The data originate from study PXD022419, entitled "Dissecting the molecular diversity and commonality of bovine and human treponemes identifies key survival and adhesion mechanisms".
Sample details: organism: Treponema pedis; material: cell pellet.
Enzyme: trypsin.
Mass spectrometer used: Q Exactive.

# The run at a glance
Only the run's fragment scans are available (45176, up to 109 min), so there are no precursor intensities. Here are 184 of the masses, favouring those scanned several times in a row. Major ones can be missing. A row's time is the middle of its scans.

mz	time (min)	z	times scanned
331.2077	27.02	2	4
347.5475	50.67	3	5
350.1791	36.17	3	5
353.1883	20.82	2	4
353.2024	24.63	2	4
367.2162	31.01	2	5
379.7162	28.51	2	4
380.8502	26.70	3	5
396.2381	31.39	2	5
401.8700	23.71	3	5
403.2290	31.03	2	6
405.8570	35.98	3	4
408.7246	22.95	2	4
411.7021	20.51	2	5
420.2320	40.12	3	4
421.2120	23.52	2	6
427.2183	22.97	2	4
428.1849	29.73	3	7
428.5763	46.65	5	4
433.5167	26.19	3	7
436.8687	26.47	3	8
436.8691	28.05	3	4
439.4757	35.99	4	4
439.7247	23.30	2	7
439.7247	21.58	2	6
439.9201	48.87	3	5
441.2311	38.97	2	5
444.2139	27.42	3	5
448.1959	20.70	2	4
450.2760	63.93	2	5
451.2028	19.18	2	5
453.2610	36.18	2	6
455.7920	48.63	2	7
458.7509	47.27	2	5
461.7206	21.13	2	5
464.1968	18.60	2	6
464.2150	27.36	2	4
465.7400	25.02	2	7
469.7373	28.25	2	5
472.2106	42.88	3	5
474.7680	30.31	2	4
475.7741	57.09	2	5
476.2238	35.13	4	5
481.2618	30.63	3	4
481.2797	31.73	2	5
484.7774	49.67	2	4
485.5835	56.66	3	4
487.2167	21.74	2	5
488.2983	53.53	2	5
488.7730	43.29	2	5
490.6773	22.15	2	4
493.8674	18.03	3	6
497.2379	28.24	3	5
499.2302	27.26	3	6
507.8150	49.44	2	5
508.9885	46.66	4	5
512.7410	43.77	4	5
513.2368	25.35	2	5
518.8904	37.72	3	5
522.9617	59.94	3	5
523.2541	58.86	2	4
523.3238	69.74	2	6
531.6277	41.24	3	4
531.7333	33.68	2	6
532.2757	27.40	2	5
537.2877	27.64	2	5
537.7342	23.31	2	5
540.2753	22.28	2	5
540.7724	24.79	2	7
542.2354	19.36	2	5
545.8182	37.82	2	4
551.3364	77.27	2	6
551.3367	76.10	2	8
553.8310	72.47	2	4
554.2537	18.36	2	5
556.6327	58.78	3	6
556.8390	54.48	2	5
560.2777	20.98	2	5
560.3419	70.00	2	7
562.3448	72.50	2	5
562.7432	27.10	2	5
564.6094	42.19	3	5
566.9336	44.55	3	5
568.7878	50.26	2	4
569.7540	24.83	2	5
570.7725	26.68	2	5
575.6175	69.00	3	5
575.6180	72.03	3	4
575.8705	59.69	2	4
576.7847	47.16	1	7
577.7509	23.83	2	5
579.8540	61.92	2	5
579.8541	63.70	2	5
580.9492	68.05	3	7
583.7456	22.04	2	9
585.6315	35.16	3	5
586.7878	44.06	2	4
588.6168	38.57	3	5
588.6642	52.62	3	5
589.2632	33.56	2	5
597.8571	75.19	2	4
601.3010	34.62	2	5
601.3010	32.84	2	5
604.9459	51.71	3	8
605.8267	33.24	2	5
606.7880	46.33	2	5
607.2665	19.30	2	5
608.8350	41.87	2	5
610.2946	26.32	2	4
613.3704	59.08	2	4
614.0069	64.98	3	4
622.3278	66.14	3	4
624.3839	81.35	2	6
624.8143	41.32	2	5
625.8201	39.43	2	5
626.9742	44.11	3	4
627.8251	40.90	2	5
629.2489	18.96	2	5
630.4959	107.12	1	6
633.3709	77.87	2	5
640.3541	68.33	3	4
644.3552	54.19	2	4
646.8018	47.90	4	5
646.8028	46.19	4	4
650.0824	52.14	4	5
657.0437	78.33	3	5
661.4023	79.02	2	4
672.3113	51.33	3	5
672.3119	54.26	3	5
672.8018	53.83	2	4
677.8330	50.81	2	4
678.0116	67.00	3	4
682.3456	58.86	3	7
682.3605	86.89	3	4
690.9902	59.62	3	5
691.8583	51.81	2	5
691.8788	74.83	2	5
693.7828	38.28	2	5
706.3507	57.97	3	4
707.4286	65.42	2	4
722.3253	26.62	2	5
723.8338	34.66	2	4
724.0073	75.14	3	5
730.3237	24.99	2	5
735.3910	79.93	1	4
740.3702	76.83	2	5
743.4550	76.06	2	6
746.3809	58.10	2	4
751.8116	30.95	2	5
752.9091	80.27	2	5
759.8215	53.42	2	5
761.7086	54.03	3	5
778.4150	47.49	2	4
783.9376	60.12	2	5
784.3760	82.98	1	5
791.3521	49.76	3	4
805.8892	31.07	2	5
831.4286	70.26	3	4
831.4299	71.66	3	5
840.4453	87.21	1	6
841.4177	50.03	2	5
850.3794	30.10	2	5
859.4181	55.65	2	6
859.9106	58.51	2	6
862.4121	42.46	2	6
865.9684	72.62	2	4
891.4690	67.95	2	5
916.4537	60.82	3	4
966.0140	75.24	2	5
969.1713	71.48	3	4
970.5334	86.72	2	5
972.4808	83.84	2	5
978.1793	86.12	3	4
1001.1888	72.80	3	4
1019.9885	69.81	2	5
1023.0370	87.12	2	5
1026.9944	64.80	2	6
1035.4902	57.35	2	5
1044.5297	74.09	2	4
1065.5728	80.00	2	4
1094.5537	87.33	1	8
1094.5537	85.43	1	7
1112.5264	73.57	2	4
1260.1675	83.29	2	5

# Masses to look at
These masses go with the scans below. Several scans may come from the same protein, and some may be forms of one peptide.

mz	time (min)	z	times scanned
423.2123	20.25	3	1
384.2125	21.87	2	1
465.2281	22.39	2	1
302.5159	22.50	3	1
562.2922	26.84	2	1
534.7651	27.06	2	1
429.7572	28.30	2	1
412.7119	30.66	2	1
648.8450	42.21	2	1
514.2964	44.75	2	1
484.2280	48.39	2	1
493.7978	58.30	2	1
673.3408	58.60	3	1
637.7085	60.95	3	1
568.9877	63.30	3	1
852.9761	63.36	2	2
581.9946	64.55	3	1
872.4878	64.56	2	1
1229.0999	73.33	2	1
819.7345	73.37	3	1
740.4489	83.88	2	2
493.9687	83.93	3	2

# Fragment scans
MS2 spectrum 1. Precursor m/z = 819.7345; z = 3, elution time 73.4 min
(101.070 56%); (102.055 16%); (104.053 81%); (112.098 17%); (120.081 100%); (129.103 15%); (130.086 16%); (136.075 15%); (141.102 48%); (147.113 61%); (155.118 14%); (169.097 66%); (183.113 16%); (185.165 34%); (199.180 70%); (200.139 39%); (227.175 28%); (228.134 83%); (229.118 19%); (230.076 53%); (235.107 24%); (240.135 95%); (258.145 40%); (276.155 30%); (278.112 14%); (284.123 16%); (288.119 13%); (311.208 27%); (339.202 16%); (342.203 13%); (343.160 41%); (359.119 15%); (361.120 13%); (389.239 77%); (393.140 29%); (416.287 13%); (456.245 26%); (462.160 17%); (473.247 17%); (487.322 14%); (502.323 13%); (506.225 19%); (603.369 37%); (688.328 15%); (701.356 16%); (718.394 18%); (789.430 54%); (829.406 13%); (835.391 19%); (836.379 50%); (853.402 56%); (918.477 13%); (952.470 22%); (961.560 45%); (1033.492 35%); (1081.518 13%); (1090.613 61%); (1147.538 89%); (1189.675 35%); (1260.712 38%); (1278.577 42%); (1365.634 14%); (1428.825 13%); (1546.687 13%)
Ion assignments:
147.113: y1
276.155: y2
389.239: y3
502.323: y4
603.369: y5
718.394: y6
789.430: y7
918.477: y8
1033.492: y9
1147.538: y10
1278.577: y11
227.175: b2
342.203: b3
456.245: b4
853.402: b7
952.470: b8
129.103: y1-H2O
130.086: y1-NH3
258.145: y2-H2O
688.328: b6-H2O
835.391: b7-H2O
836.379: b7-NH3
199.180: a2
200.139: int(VQ-CO)
228.134: int(VQ)
229.118: int(LD)
230.076: int(DN)
235.107: int(SF)
278.112: int(NY)
288.119: int(ADT)
343.160: int(LDN)
359.119: int(NDE)
361.120: int(MND)
393.140: int(DNY)
506.225: int(LDNY)
101.070: Q immonium
102.055: E immonium
104.053: M immonium
120.081: F immonium
136.075: Y immonium
Likeliest peptide: ILDNYSFVQVMNDEADTIIEK, 99%

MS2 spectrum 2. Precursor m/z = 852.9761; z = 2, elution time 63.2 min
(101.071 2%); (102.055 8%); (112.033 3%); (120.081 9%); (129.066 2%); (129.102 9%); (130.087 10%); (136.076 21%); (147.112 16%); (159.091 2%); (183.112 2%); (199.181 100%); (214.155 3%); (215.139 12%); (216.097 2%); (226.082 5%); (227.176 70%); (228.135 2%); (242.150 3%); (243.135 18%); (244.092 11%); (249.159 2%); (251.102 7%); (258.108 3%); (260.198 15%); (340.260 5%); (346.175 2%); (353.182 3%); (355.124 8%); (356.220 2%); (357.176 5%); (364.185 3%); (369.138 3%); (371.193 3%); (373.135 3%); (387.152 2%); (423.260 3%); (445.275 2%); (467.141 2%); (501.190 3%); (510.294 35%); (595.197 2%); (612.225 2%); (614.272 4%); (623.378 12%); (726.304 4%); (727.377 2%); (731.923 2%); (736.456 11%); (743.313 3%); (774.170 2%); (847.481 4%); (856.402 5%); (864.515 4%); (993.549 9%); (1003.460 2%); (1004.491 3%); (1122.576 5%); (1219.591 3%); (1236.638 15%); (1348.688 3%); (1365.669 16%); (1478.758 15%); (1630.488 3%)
Ion assignments:
147.112: y1
260.198: y2
423.260: y3
510.294: y4
623.378: y5
736.456: y6
864.515: y7
993.549: y8
1236.638: y10
1365.669: y11
1478.758: y12
227.176: b2
340.260: b3
129.102: y1-H2O
130.087: y1-NH3
847.481: y7-NH3
1348.688: y11-NH3
199.181: a2
214.155: int(QL-CO)
215.139: int(IE-CO)
216.097: int(EN-CO)
226.082: int(EN-H2O)
242.150: int(QL)
243.135: int(IE)
244.092: int(EN)
251.102: int(SY)
258.108: int(EQ)
346.175: int(ISY-H2O)
353.182: int(EQL-H2O)
355.124: int(ENE-H2O)
356.220: int(IIE)
357.176: int(IEN)
364.185: int(ISY)
369.138: int(EEQ-H2O)
371.193: int(EQL)
373.135: int(ENE)
387.152: int(EEQ)
501.190: int(NEEQ)
101.071: Q immonium
102.055: E immonium
136.076: Y immonium
Likeliest peptide: IIIENEEQLISYLK, 99%

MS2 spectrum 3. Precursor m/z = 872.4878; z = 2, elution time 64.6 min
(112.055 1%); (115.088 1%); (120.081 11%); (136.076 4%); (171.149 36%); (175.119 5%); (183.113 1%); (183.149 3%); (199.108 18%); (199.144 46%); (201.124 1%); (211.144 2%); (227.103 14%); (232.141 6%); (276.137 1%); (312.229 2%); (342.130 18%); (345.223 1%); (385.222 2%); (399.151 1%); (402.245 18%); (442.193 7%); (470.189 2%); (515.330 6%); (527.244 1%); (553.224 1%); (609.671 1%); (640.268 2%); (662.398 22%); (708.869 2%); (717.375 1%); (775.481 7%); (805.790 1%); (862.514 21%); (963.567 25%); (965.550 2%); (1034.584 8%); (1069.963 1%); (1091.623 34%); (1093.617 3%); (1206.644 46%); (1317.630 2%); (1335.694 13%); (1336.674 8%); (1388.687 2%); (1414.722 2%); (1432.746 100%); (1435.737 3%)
Ion assignments:
175.119: y1
232.141: y2
345.223: y3
402.245: y4
515.330: y5
662.398: y6
775.481: y7
862.514: y8
963.567: y9
1091.623: y11
1206.644: y12
1335.694: y13
1432.746: y14
199.144: b2
312.229: b3
385.222: y4-NH3
1414.722: y14-H2O
171.149: a2
183.113: int(SI-H2O)
183.149: int(LP-CO)
199.108: int(PE-CO)
201.124: int(SI)
211.144: int(LP)
227.103: int(PE)
342.130: int(PED)
399.151: int(PEDG)
470.189: int(PEDGA)
120.081: F immonium
Likeliest peptide: VVLPEDGATSIFIGIGR, 99%

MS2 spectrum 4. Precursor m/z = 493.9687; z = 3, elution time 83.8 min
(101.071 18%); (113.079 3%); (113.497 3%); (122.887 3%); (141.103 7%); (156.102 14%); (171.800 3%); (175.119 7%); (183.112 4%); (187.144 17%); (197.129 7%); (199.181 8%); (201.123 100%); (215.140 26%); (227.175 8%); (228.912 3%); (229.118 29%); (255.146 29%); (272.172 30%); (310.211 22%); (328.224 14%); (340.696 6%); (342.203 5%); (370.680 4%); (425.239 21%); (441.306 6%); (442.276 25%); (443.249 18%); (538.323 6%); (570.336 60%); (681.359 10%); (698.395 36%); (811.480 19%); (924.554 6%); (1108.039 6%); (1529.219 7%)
Ion assignments:
175.119: y1
272.172: y2
442.276: y4
570.336: y6
698.395: y7
811.480: y8
924.554: y9
229.118: b2
342.203: b3
443.249: b4
255.146: y2-NH3
425.239: b4-H2O
538.323: b5-H2O
201.123: a2
187.144: int(IT-CO)
197.129: int(IT-H2O)
199.181: int(II-CO)
215.140: int(IT)
227.175: int(II)
310.211: int(IIT-H2O)
328.224: int(IIT)
441.306: int(IITL)
101.071: Q immonium
Likeliest peptide: DIITLLIQGAGIPR, 99%

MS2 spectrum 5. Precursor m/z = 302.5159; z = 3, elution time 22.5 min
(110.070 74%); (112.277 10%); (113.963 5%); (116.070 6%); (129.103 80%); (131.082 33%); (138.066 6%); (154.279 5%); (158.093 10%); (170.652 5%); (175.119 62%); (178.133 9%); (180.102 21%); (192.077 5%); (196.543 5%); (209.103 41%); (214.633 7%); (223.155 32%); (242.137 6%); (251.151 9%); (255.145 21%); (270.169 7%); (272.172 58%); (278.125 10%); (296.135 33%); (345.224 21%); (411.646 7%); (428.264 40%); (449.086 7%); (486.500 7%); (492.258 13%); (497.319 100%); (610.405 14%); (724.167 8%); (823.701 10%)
Ion assignments:
175.119: y1
272.172: y2
497.319: y4
610.405: y5
296.135: b3
158.093: y1-NH3
255.145: y2-NH3
278.125: b3-H2O
131.082: a2
209.103: int(AH)
223.155: int(HI-CO)
251.151: int(HI)
110.070: H immonium
Likeliest peptide: SAHIPKPR, 85%; alternatively other, 15%

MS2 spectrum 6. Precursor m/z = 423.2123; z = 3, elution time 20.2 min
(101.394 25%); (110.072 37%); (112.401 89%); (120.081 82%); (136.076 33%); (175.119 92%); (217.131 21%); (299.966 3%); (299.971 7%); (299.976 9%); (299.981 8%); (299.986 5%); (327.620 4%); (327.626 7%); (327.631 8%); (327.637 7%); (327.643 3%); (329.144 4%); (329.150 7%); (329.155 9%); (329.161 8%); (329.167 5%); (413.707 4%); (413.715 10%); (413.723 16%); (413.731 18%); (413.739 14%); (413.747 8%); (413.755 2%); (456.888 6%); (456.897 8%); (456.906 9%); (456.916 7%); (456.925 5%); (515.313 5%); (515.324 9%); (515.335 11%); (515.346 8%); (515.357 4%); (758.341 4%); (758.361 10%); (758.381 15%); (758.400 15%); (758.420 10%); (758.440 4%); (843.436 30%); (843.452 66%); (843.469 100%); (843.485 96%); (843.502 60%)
Ion assignments: nothing assigned
Likeliest peptide: none found

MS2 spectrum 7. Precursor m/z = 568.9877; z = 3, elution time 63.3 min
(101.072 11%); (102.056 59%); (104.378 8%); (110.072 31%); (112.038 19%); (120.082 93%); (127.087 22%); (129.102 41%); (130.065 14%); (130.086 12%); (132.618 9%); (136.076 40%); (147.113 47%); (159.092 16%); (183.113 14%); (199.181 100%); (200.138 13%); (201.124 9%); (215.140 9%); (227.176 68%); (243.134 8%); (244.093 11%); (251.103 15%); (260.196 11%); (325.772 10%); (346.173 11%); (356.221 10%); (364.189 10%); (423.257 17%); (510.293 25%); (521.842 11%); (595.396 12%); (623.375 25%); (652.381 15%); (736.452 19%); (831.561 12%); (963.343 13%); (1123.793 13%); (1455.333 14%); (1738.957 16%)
The same neutral mass as scan 2, in a different charge state and at about the same time. Shared peaks include scan 2's b2, y1, y2, y3, y4, y5 and y6.
Ion assignments:
147.113: y1
260.196: y2
423.257: y3
510.293: y4
623.375: y5
736.452: y6
227.176: b2
129.102: y1-H2O
130.086: y1-NH3
199.181: a2
356.221: int(IIE)
364.189: int(ISY)
101.072: Q immonium
102.056: E immonium
136.076: Y immonium
Likeliest peptide: IIIENEEQLISYLK, 99%

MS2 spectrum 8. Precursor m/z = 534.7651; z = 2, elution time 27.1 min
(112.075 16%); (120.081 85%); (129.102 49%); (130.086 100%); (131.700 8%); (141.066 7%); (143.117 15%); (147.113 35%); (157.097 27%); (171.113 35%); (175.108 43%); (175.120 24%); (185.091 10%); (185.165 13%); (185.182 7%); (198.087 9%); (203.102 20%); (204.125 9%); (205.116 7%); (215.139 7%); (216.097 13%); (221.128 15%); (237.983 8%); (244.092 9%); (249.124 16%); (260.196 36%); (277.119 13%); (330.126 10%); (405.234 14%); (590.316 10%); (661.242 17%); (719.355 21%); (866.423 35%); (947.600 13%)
Ion assignments:
147.113: y1
260.196: y2
590.316: y5
719.355: y6
866.423: y7
203.102: b2
129.102: y1-H2O
130.086: y1-NH3
185.091: b2-H2O
175.108: a2
198.087: int(NT-H2O)
216.097: int(NT)
221.128: int(TF-CO)
244.092: int(EN)
249.124: int(TF)
277.119: int(FE)
120.081: F immonium
Likeliest peptide: TTFENTDIK, 99%

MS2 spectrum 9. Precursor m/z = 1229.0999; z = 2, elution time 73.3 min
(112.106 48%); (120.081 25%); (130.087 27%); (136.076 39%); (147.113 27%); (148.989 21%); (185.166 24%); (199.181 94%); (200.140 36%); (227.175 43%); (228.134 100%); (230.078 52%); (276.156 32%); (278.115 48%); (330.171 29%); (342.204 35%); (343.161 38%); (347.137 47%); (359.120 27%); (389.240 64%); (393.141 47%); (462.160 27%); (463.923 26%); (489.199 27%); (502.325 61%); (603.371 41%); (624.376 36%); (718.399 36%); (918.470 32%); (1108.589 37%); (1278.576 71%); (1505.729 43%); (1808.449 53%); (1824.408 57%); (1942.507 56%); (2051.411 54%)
Same neutral mass as scan 1, in a different charge state and at about the same time. The peaks in common include that scan's y1, y2, y3, y4, y5, y6, y8 and y11.
Ion assignments:
147.113: y1
276.156: y2
389.240: y3
502.325: y4
603.371: y5
718.399: y6
918.470: y8
1278.576: y11
1505.729: y13
227.175: b2
342.204: b3
130.087: y1-NH3
199.181: a2
200.140: int(VQ-CO)
228.134: int(VQ)
230.078: int(DN)
278.115: int(NY)
343.161: int(LDN)
359.120: int(NDE)
393.141: int(DNY)
120.081: F immonium
136.076: Y immonium
Likeliest peptide: ILDNYSFVQVMNDEADTIIEK, 99%

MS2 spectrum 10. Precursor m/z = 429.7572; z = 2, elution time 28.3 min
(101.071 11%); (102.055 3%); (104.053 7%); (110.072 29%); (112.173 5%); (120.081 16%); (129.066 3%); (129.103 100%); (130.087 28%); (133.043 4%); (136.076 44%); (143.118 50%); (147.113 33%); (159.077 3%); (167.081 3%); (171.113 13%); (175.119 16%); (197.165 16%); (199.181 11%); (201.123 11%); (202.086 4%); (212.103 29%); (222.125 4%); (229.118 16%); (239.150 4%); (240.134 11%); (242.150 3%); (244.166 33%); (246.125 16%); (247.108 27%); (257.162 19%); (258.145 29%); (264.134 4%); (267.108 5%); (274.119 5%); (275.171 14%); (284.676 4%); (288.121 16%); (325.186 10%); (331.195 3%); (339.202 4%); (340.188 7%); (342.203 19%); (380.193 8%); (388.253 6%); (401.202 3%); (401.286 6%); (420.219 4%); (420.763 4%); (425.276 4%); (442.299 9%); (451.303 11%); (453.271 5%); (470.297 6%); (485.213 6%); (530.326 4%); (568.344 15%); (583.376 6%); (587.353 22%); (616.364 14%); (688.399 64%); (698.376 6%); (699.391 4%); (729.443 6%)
Ion assignments:
175.119: y1
401.286: y3
530.326: y4
587.353: y5
688.399: y6
171.113: b2
143.118: a2
244.166: a3
240.134: int(VTG-H2O)
258.145: int(VTG)
288.121: int(TGE)
401.202: int(TGEI)
102.055: E immonium
Likeliest peptide: AVTGEIIR, 90%; alternatively IGTAGALQK, 5%

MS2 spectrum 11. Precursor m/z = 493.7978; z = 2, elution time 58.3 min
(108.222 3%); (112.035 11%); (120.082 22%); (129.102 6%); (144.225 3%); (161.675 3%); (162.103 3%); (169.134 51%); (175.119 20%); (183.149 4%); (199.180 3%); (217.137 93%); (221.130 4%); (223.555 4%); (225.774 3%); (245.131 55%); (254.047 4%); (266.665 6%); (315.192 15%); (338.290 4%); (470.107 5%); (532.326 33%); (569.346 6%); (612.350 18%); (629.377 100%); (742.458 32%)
Ion assignments:
175.119: y1
532.326: y4
266.665: y4(2+)
629.377: y5
315.192: y5(2+)
742.458: y6
245.131: b2
612.350: y5-NH3
217.137: a2
120.082: F immonium
Likeliest peptide: IMIPPFIR, 75%; alternatively other, 25%

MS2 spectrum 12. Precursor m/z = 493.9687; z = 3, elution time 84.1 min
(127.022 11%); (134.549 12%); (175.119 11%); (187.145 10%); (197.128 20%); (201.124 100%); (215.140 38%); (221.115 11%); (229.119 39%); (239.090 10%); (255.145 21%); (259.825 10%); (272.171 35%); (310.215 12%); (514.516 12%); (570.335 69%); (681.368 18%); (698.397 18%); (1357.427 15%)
Same precursor as scan 4 and at about the same time. Recurring here: that scan's b2, y1, y2, y6 and y7.
Ion assignments:
175.119: y1
272.171: y2
570.335: y6
698.397: y7
229.119: b2
255.145: y2-NH3
681.368: y7-NH3
201.124: a2
187.145: int(IT-CO)
197.128: int(IT-H2O)
215.140: int(IT)
Likeliest peptide: DIITLLIQGAGIPR, 90%

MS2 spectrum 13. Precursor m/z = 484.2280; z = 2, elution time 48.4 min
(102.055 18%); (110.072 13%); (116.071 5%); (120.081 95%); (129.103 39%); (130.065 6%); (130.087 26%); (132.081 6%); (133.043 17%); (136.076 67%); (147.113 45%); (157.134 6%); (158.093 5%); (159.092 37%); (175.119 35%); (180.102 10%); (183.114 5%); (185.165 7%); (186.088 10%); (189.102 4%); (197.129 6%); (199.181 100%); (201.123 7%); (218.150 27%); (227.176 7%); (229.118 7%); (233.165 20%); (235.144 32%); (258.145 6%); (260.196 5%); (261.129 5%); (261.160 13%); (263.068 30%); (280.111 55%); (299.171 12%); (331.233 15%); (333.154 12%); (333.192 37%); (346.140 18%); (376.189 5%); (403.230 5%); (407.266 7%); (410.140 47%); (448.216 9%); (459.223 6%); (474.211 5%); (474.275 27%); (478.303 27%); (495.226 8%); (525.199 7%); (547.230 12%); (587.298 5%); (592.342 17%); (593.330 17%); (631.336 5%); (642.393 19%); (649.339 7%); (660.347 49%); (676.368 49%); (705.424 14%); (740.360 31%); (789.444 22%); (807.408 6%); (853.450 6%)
Ion assignments:
175.119: y1
403.230: y3
660.347: y5
158.093: y1-NH3
133.043: a1
280.111: a2
120.081: F immonium
159.092: W immonium
Likeliest peptide: C(+57.02)FWALDR, 98%
Probably mixed in: LIM(+15.99)DFLAK, charge 2, m/z 483.77; its peaks: y1 147.113, y2 218.150, b2 227.176, y3 331.233, y4 478.303, y5 593.330, y6 740.360, y7 853.450

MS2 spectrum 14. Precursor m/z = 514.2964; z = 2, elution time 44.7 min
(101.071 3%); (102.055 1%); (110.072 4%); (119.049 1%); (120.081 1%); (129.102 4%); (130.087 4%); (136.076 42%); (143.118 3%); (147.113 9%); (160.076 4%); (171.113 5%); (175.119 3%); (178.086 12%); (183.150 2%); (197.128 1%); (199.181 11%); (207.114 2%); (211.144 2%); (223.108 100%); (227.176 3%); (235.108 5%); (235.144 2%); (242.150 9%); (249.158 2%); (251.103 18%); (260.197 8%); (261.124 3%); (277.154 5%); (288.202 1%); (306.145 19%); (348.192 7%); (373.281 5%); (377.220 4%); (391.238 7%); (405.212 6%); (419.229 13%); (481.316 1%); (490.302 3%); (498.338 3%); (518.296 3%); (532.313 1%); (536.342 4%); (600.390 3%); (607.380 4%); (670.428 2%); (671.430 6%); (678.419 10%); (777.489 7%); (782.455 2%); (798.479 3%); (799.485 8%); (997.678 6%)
Ion assignments:
147.113: y1
260.197: y2
373.281: y3
536.342: y4
607.380: y5
678.419: y6
777.489: y7
251.103: b2
129.102: y1-H2O
130.087: y1-NH3
223.108: a2
143.118: int(VA-CO)
171.113: int(VA)
199.181: int(LI-CO)
207.114: int(AY-CO)
227.176: int(LI)
235.108: int(AY)
242.150: int(VAA)
249.158: int(YL-CO)
277.154: int(YL)
306.145: int(AAY)
348.192: int(AYL)
405.212: int(YVAA)
419.229: int(AAYL)
136.076: Y immonium
Likeliest peptide: SYVAAYLIK, 99%

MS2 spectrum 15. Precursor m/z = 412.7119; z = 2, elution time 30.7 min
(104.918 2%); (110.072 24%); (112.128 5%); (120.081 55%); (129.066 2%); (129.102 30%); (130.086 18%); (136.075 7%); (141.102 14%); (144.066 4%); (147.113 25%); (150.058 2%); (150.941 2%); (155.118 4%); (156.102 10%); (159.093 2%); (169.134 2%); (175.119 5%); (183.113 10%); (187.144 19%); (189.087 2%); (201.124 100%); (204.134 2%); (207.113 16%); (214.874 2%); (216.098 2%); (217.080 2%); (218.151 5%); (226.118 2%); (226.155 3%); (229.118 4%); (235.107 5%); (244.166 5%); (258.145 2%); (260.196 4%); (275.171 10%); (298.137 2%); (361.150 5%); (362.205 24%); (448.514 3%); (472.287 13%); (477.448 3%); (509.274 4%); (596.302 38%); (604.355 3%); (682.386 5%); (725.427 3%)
Ion assignments:
147.113: y1
218.151: y2
275.171: y3
362.205: y4
509.274: y5
596.302: y6
229.118: b2
129.102: y1-H2O
130.086: y1-NH3
258.145: y3-NH3
298.137: b3-H2O
201.124: a2
129.066: int(GA)
207.113: int(SF-CO)
216.098: int(SGA)
235.107: int(SF)
120.081: F immonium
Likeliest peptide: DISFSGAK, 99%

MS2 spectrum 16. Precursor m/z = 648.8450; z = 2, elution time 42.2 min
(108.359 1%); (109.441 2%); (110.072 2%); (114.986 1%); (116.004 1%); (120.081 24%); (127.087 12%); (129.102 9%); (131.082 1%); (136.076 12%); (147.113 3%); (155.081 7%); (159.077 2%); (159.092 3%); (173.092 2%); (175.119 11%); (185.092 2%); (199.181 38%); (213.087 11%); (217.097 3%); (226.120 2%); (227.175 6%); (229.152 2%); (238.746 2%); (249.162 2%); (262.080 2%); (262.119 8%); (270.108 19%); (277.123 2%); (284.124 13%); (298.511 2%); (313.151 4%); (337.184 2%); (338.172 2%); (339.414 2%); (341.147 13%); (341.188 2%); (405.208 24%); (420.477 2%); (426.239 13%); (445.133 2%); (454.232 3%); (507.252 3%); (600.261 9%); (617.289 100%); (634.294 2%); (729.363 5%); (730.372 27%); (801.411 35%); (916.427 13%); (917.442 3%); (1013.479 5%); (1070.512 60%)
Ion assignments:
175.119: y1
405.208: y3
617.289: y5
730.372: y6
801.411: y7
916.427: y8
1013.479: y9
507.252: y9(2+)
1070.512: y10
227.175: b2
600.261: y5-NH3
199.181: a2
127.087: int(GP-CO)
155.081: int(GP)
185.092: int(PD-CO)
213.087: int(PD)
270.108: int(GPD)
284.124: int(PDA)
341.147: int(GPDA)
Likeliest peptide: LIGPDALPDTER, 99%

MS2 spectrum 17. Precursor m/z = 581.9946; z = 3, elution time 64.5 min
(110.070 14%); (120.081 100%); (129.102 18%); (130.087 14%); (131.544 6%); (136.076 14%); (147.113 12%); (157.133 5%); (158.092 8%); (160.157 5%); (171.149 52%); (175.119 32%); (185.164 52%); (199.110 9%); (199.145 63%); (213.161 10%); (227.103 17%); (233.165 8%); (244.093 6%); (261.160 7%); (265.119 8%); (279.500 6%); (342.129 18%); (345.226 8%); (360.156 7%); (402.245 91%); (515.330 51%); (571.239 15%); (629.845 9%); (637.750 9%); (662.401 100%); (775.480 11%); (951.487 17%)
The same neutral mass as scan 3, at another charge and at about the same time. The peaks in common include scan 3's b2, y1, y3, y4, y5, y6 and y7.
Ion assignments:
175.119: y1
345.226: y3
402.245: y4
515.330: y5
662.401: y6
775.480: y7
199.145: b2
158.092: y1-NH3
951.487: b10-H2O
171.149: a2
185.164: int(VL-CO)
199.110: int(PE-CO)
213.161: int(VL)
227.103: int(PE)
233.165: int(IF-CO)
244.093: int(DGA)
261.160: int(IF)
342.129: int(PED)
571.239: int(PEDGAT)
120.081: F immonium
Likeliest peptide: VVLPEDGATSIFIGIGR, 90%

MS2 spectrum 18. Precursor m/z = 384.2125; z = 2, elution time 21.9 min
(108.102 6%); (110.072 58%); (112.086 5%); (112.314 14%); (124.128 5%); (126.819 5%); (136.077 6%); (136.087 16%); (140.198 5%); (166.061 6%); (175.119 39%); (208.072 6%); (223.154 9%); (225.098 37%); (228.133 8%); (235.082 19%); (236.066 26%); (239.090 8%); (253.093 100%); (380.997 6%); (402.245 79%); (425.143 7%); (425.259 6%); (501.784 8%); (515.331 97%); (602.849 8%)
Ion assignments:
175.119: y1
402.245: y4
515.331: y5
253.093: b2
235.082: b2-H2O
225.098: a2
228.133: int(IGG)
110.072: H immonium
112.086: R-NH3 immonium
Likeliest peptide: DHIGGIR, 55%; alternatively other, 45%

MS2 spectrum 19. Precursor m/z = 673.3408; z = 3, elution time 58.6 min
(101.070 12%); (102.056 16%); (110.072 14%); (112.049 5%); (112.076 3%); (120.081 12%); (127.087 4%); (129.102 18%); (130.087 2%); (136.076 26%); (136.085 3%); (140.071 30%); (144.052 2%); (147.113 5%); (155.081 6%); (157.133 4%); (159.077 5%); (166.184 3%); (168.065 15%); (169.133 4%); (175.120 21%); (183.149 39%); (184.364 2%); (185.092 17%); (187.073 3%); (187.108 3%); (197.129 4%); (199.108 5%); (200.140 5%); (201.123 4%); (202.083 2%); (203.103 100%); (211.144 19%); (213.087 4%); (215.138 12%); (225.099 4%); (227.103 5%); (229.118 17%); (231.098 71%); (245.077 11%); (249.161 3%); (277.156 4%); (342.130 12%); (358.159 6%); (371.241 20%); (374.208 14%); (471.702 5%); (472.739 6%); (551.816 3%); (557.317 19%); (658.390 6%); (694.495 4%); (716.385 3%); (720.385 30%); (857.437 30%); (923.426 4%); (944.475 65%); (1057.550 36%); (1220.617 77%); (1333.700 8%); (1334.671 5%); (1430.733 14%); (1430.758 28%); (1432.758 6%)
Ion assignments:
175.120: y1
371.241: y3
557.317: y4
720.385: y5
857.437: y6
944.475: y7
472.739: y7(2+)
1057.550: y8
1220.617: y9
1333.700: y10
1430.758: y11
231.098: b2
213.087: b2-H2O
203.103: a2
169.133: int(PV-CO)
183.149: int(PI-CO)
197.129: int(PV)
199.108: int(EP-CO)
201.123: int(LS)
211.144: int(PI)
225.099: int(SH)
227.103: int(EP)
229.118: int(LD)
245.077: int(DE)
249.161: int(IY-CO)
277.156: int(IY)
342.130: int(DEP)
358.159: int(ELD)
374.208: int(PIY)
102.056: E immonium
110.072: H immonium
136.076: Y immonium
Likeliest peptide: TELDEPIYLSHYWPVR, 99%

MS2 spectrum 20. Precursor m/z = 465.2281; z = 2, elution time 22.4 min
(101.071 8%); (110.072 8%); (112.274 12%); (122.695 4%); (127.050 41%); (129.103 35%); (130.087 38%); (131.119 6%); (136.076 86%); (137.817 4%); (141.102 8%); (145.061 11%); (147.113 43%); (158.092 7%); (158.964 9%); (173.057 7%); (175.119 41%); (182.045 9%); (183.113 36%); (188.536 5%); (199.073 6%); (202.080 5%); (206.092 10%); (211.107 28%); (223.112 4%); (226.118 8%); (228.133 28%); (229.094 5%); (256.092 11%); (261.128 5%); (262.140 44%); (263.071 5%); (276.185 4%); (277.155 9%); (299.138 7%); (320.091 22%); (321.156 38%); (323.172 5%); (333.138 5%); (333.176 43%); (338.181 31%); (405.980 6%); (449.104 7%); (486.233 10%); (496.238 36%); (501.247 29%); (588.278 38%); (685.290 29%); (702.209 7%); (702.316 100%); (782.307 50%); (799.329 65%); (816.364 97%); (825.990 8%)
Ion assignments:
175.119: y1
338.181: y2
501.247: y3
588.278: y4
702.316: y5
816.364: y6
228.133: b2
158.092: y1-NH3
321.156: y2-NH3
685.290: y5-NH3
799.329: y6-NH3
211.107: b2-NH3
202.080: int(NS)
229.094: int(NN)
136.076: Y immonium
Likeliest peptide: LNNSYYR, 99%

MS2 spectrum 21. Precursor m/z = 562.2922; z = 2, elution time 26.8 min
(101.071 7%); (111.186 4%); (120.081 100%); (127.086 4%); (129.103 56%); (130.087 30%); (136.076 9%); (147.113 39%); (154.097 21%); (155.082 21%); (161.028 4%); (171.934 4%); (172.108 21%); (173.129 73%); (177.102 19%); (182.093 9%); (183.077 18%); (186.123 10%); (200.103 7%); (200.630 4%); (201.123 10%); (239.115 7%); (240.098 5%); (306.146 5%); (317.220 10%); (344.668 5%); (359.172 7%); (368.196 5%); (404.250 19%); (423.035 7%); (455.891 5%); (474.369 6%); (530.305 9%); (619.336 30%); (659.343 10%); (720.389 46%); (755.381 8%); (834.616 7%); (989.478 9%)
Ion assignments:
147.113: y1
317.220: y3
404.250: y4
619.336: y7
720.389: y8
200.103: b2
129.103: y1-H2O
130.087: y1-NH3
182.093: b2-H2O
183.077: b2-NH3
239.115: b3-H2O
240.098: b3-NH3
101.071: a1
172.108: a2
306.146: int(GFT)
120.081: F immonium
Likeliest peptide: QAGFTGSASGIK, 99%

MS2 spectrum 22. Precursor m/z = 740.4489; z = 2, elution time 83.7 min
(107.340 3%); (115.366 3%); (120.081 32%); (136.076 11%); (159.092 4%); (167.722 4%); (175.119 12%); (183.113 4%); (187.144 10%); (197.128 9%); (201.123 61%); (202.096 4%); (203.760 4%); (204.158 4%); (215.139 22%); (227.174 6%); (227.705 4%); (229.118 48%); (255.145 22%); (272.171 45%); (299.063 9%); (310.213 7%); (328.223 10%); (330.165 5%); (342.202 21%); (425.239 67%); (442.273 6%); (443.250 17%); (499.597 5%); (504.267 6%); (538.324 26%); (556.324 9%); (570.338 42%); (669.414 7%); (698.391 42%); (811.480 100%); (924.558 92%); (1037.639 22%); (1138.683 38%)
Same neutral mass as scan 4, in a different charge state and at about the same time. Shared peaks include that scan's b4, y1, y2, y4, y6, y7, y8 and y9.
Ion assignments:
175.119: y1
272.171: y2
442.273: y4
570.338: y6
698.391: y7
811.480: y8
924.558: y9
1037.639: y10
1138.683: y11
229.118: b2
342.202: b3
443.250: b4
556.324: b5
669.414: b6
255.145: y2-NH3
425.239: b4-H2O
538.324: b5-H2O
201.123: a2
187.144: int(IT-CO)
197.128: int(IT-H2O)
215.139: int(IT)
227.174: int(II)
310.213: int(IIT-H2O)
328.223: int(IIT)
Likeliest peptide: DIITLLIQGAGIPR, 99%

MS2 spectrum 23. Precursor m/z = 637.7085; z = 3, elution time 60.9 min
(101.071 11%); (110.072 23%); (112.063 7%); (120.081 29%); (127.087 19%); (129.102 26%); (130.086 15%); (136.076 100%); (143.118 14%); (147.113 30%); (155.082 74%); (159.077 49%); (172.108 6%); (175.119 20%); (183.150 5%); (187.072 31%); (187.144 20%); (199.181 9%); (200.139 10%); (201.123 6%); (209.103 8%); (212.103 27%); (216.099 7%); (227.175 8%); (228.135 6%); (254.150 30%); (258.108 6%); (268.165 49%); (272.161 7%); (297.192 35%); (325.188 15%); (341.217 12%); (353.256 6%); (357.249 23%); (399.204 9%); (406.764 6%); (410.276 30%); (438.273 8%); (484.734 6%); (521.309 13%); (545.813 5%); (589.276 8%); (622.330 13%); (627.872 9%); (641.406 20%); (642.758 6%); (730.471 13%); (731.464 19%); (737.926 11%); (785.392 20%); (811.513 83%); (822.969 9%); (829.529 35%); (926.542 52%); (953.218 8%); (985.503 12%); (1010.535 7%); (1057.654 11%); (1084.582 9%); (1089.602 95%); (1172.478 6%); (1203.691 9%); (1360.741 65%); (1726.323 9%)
Ion assignments:
147.113: y1
357.249: y3
641.406: y5
811.513: y7
926.542: y8
1089.602: y9
1360.741: y12
268.165: b3
325.188: b4
438.273: b5
129.102: y1-H2O
130.086: y1-NH3
143.118: a2
297.192: a4
410.276: a5
127.087: int(GP-CO)
155.082: int(GP)
159.077: int(GT)
199.181: int(LI-CO)
212.103: int(GPG)
227.175: int(LI)
254.150: int(IGT-H2O)
272.161: int(IGT)
341.217: int(GLIG)
101.071: Q immonium
136.076: Y immonium
Likeliest peptide: LGPGLIGTIYDGIQRPLK, 99%
Probably mixed in: DAATIAHFVTVYNAVYR, charge 3, m/z 637.66; its peaks: y1 175.119, b2 187.072, b3 258.108, y5 622.330, y6 785.392, y8 985.503, y9 1084.582

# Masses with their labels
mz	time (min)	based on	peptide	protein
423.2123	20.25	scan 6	no label	-
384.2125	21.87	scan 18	DHIGGIR (uncertain)	DbpA RNA-binding protein (S5ZU45), if the peptide is right
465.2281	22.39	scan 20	LNNSYYR	DbpA RNA-binding protein (S5ZU45)
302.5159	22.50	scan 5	SAHIPKPR	DbpA RNA-binding protein (S5ZU45)
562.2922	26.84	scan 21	QAGFTGSASGIK	DbpA RNA-binding protein (S5ZU45)
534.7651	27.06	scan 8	TTFENTDIK	atpA
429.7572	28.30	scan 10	AVTGEIIR	atpA
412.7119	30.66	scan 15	DISFSGAK	PilZ domain-containing protein (A0AA87NM36)
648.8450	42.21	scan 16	LIGPDALPDTER	atpA
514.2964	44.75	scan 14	SYVAAYLIK	DbpA RNA-binding protein (S5ZU45)
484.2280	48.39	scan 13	C(+57.02)FWALDR	atpA
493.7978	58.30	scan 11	IMIPPFIR (uncertain)	atpA, if the peptide is right
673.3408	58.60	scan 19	TELDEPIYLSHYWPVR	atpA
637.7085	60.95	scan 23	LGPGLIGTIYDGIQRPLK	atpA
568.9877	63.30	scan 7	IIIENEEQLISYLK	DbpA RNA-binding protein (S5ZU45)
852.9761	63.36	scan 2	IIIENEEQLISYLK	DbpA RNA-binding protein (S5ZU45)
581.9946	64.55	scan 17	VVLPEDGATSIFIGIGR	DbpA RNA-binding protein (S5ZU45)
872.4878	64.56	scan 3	VVLPEDGATSIFIGIGR	DbpA RNA-binding protein (S5ZU45)
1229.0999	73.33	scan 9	ILDNYSFVQVMNDEADTIIEK	DbpA RNA-binding protein (S5ZU45)
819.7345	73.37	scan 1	ILDNYSFVQVMNDEADTIIEK	DbpA RNA-binding protein (S5ZU45)
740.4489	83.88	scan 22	DIITLLIQGAGIPR	DbpA RNA-binding protein (S5ZU45)
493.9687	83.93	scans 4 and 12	DIITLLIQGAGIPR	DbpA RNA-binding protein (S5ZU45)

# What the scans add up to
- Scans 1, 2, 3, 4, 5, 7, 9, 12, 14, 17, 20, 21 and 22: 8 peptides of DbpA RNA-binding protein (TPE_1195, S5ZU45, Treponema pedis). These scans cover residues 5-18, 50-70, 88-112, 120-133 and 141-168 of its 225 residues. Scan 18 may belong here too.
- Scans 8, 10, 13, 16, 19 and 23: 6 peptides of V-type ATP synthase alpha chain (atpA, S5ZNT4, Treponema pedis). These scans cover residues 40-47, 81-98, 190-205, 420-426, 484-495 and 567-575 of its 599 residues. Scan 11 may belong here too.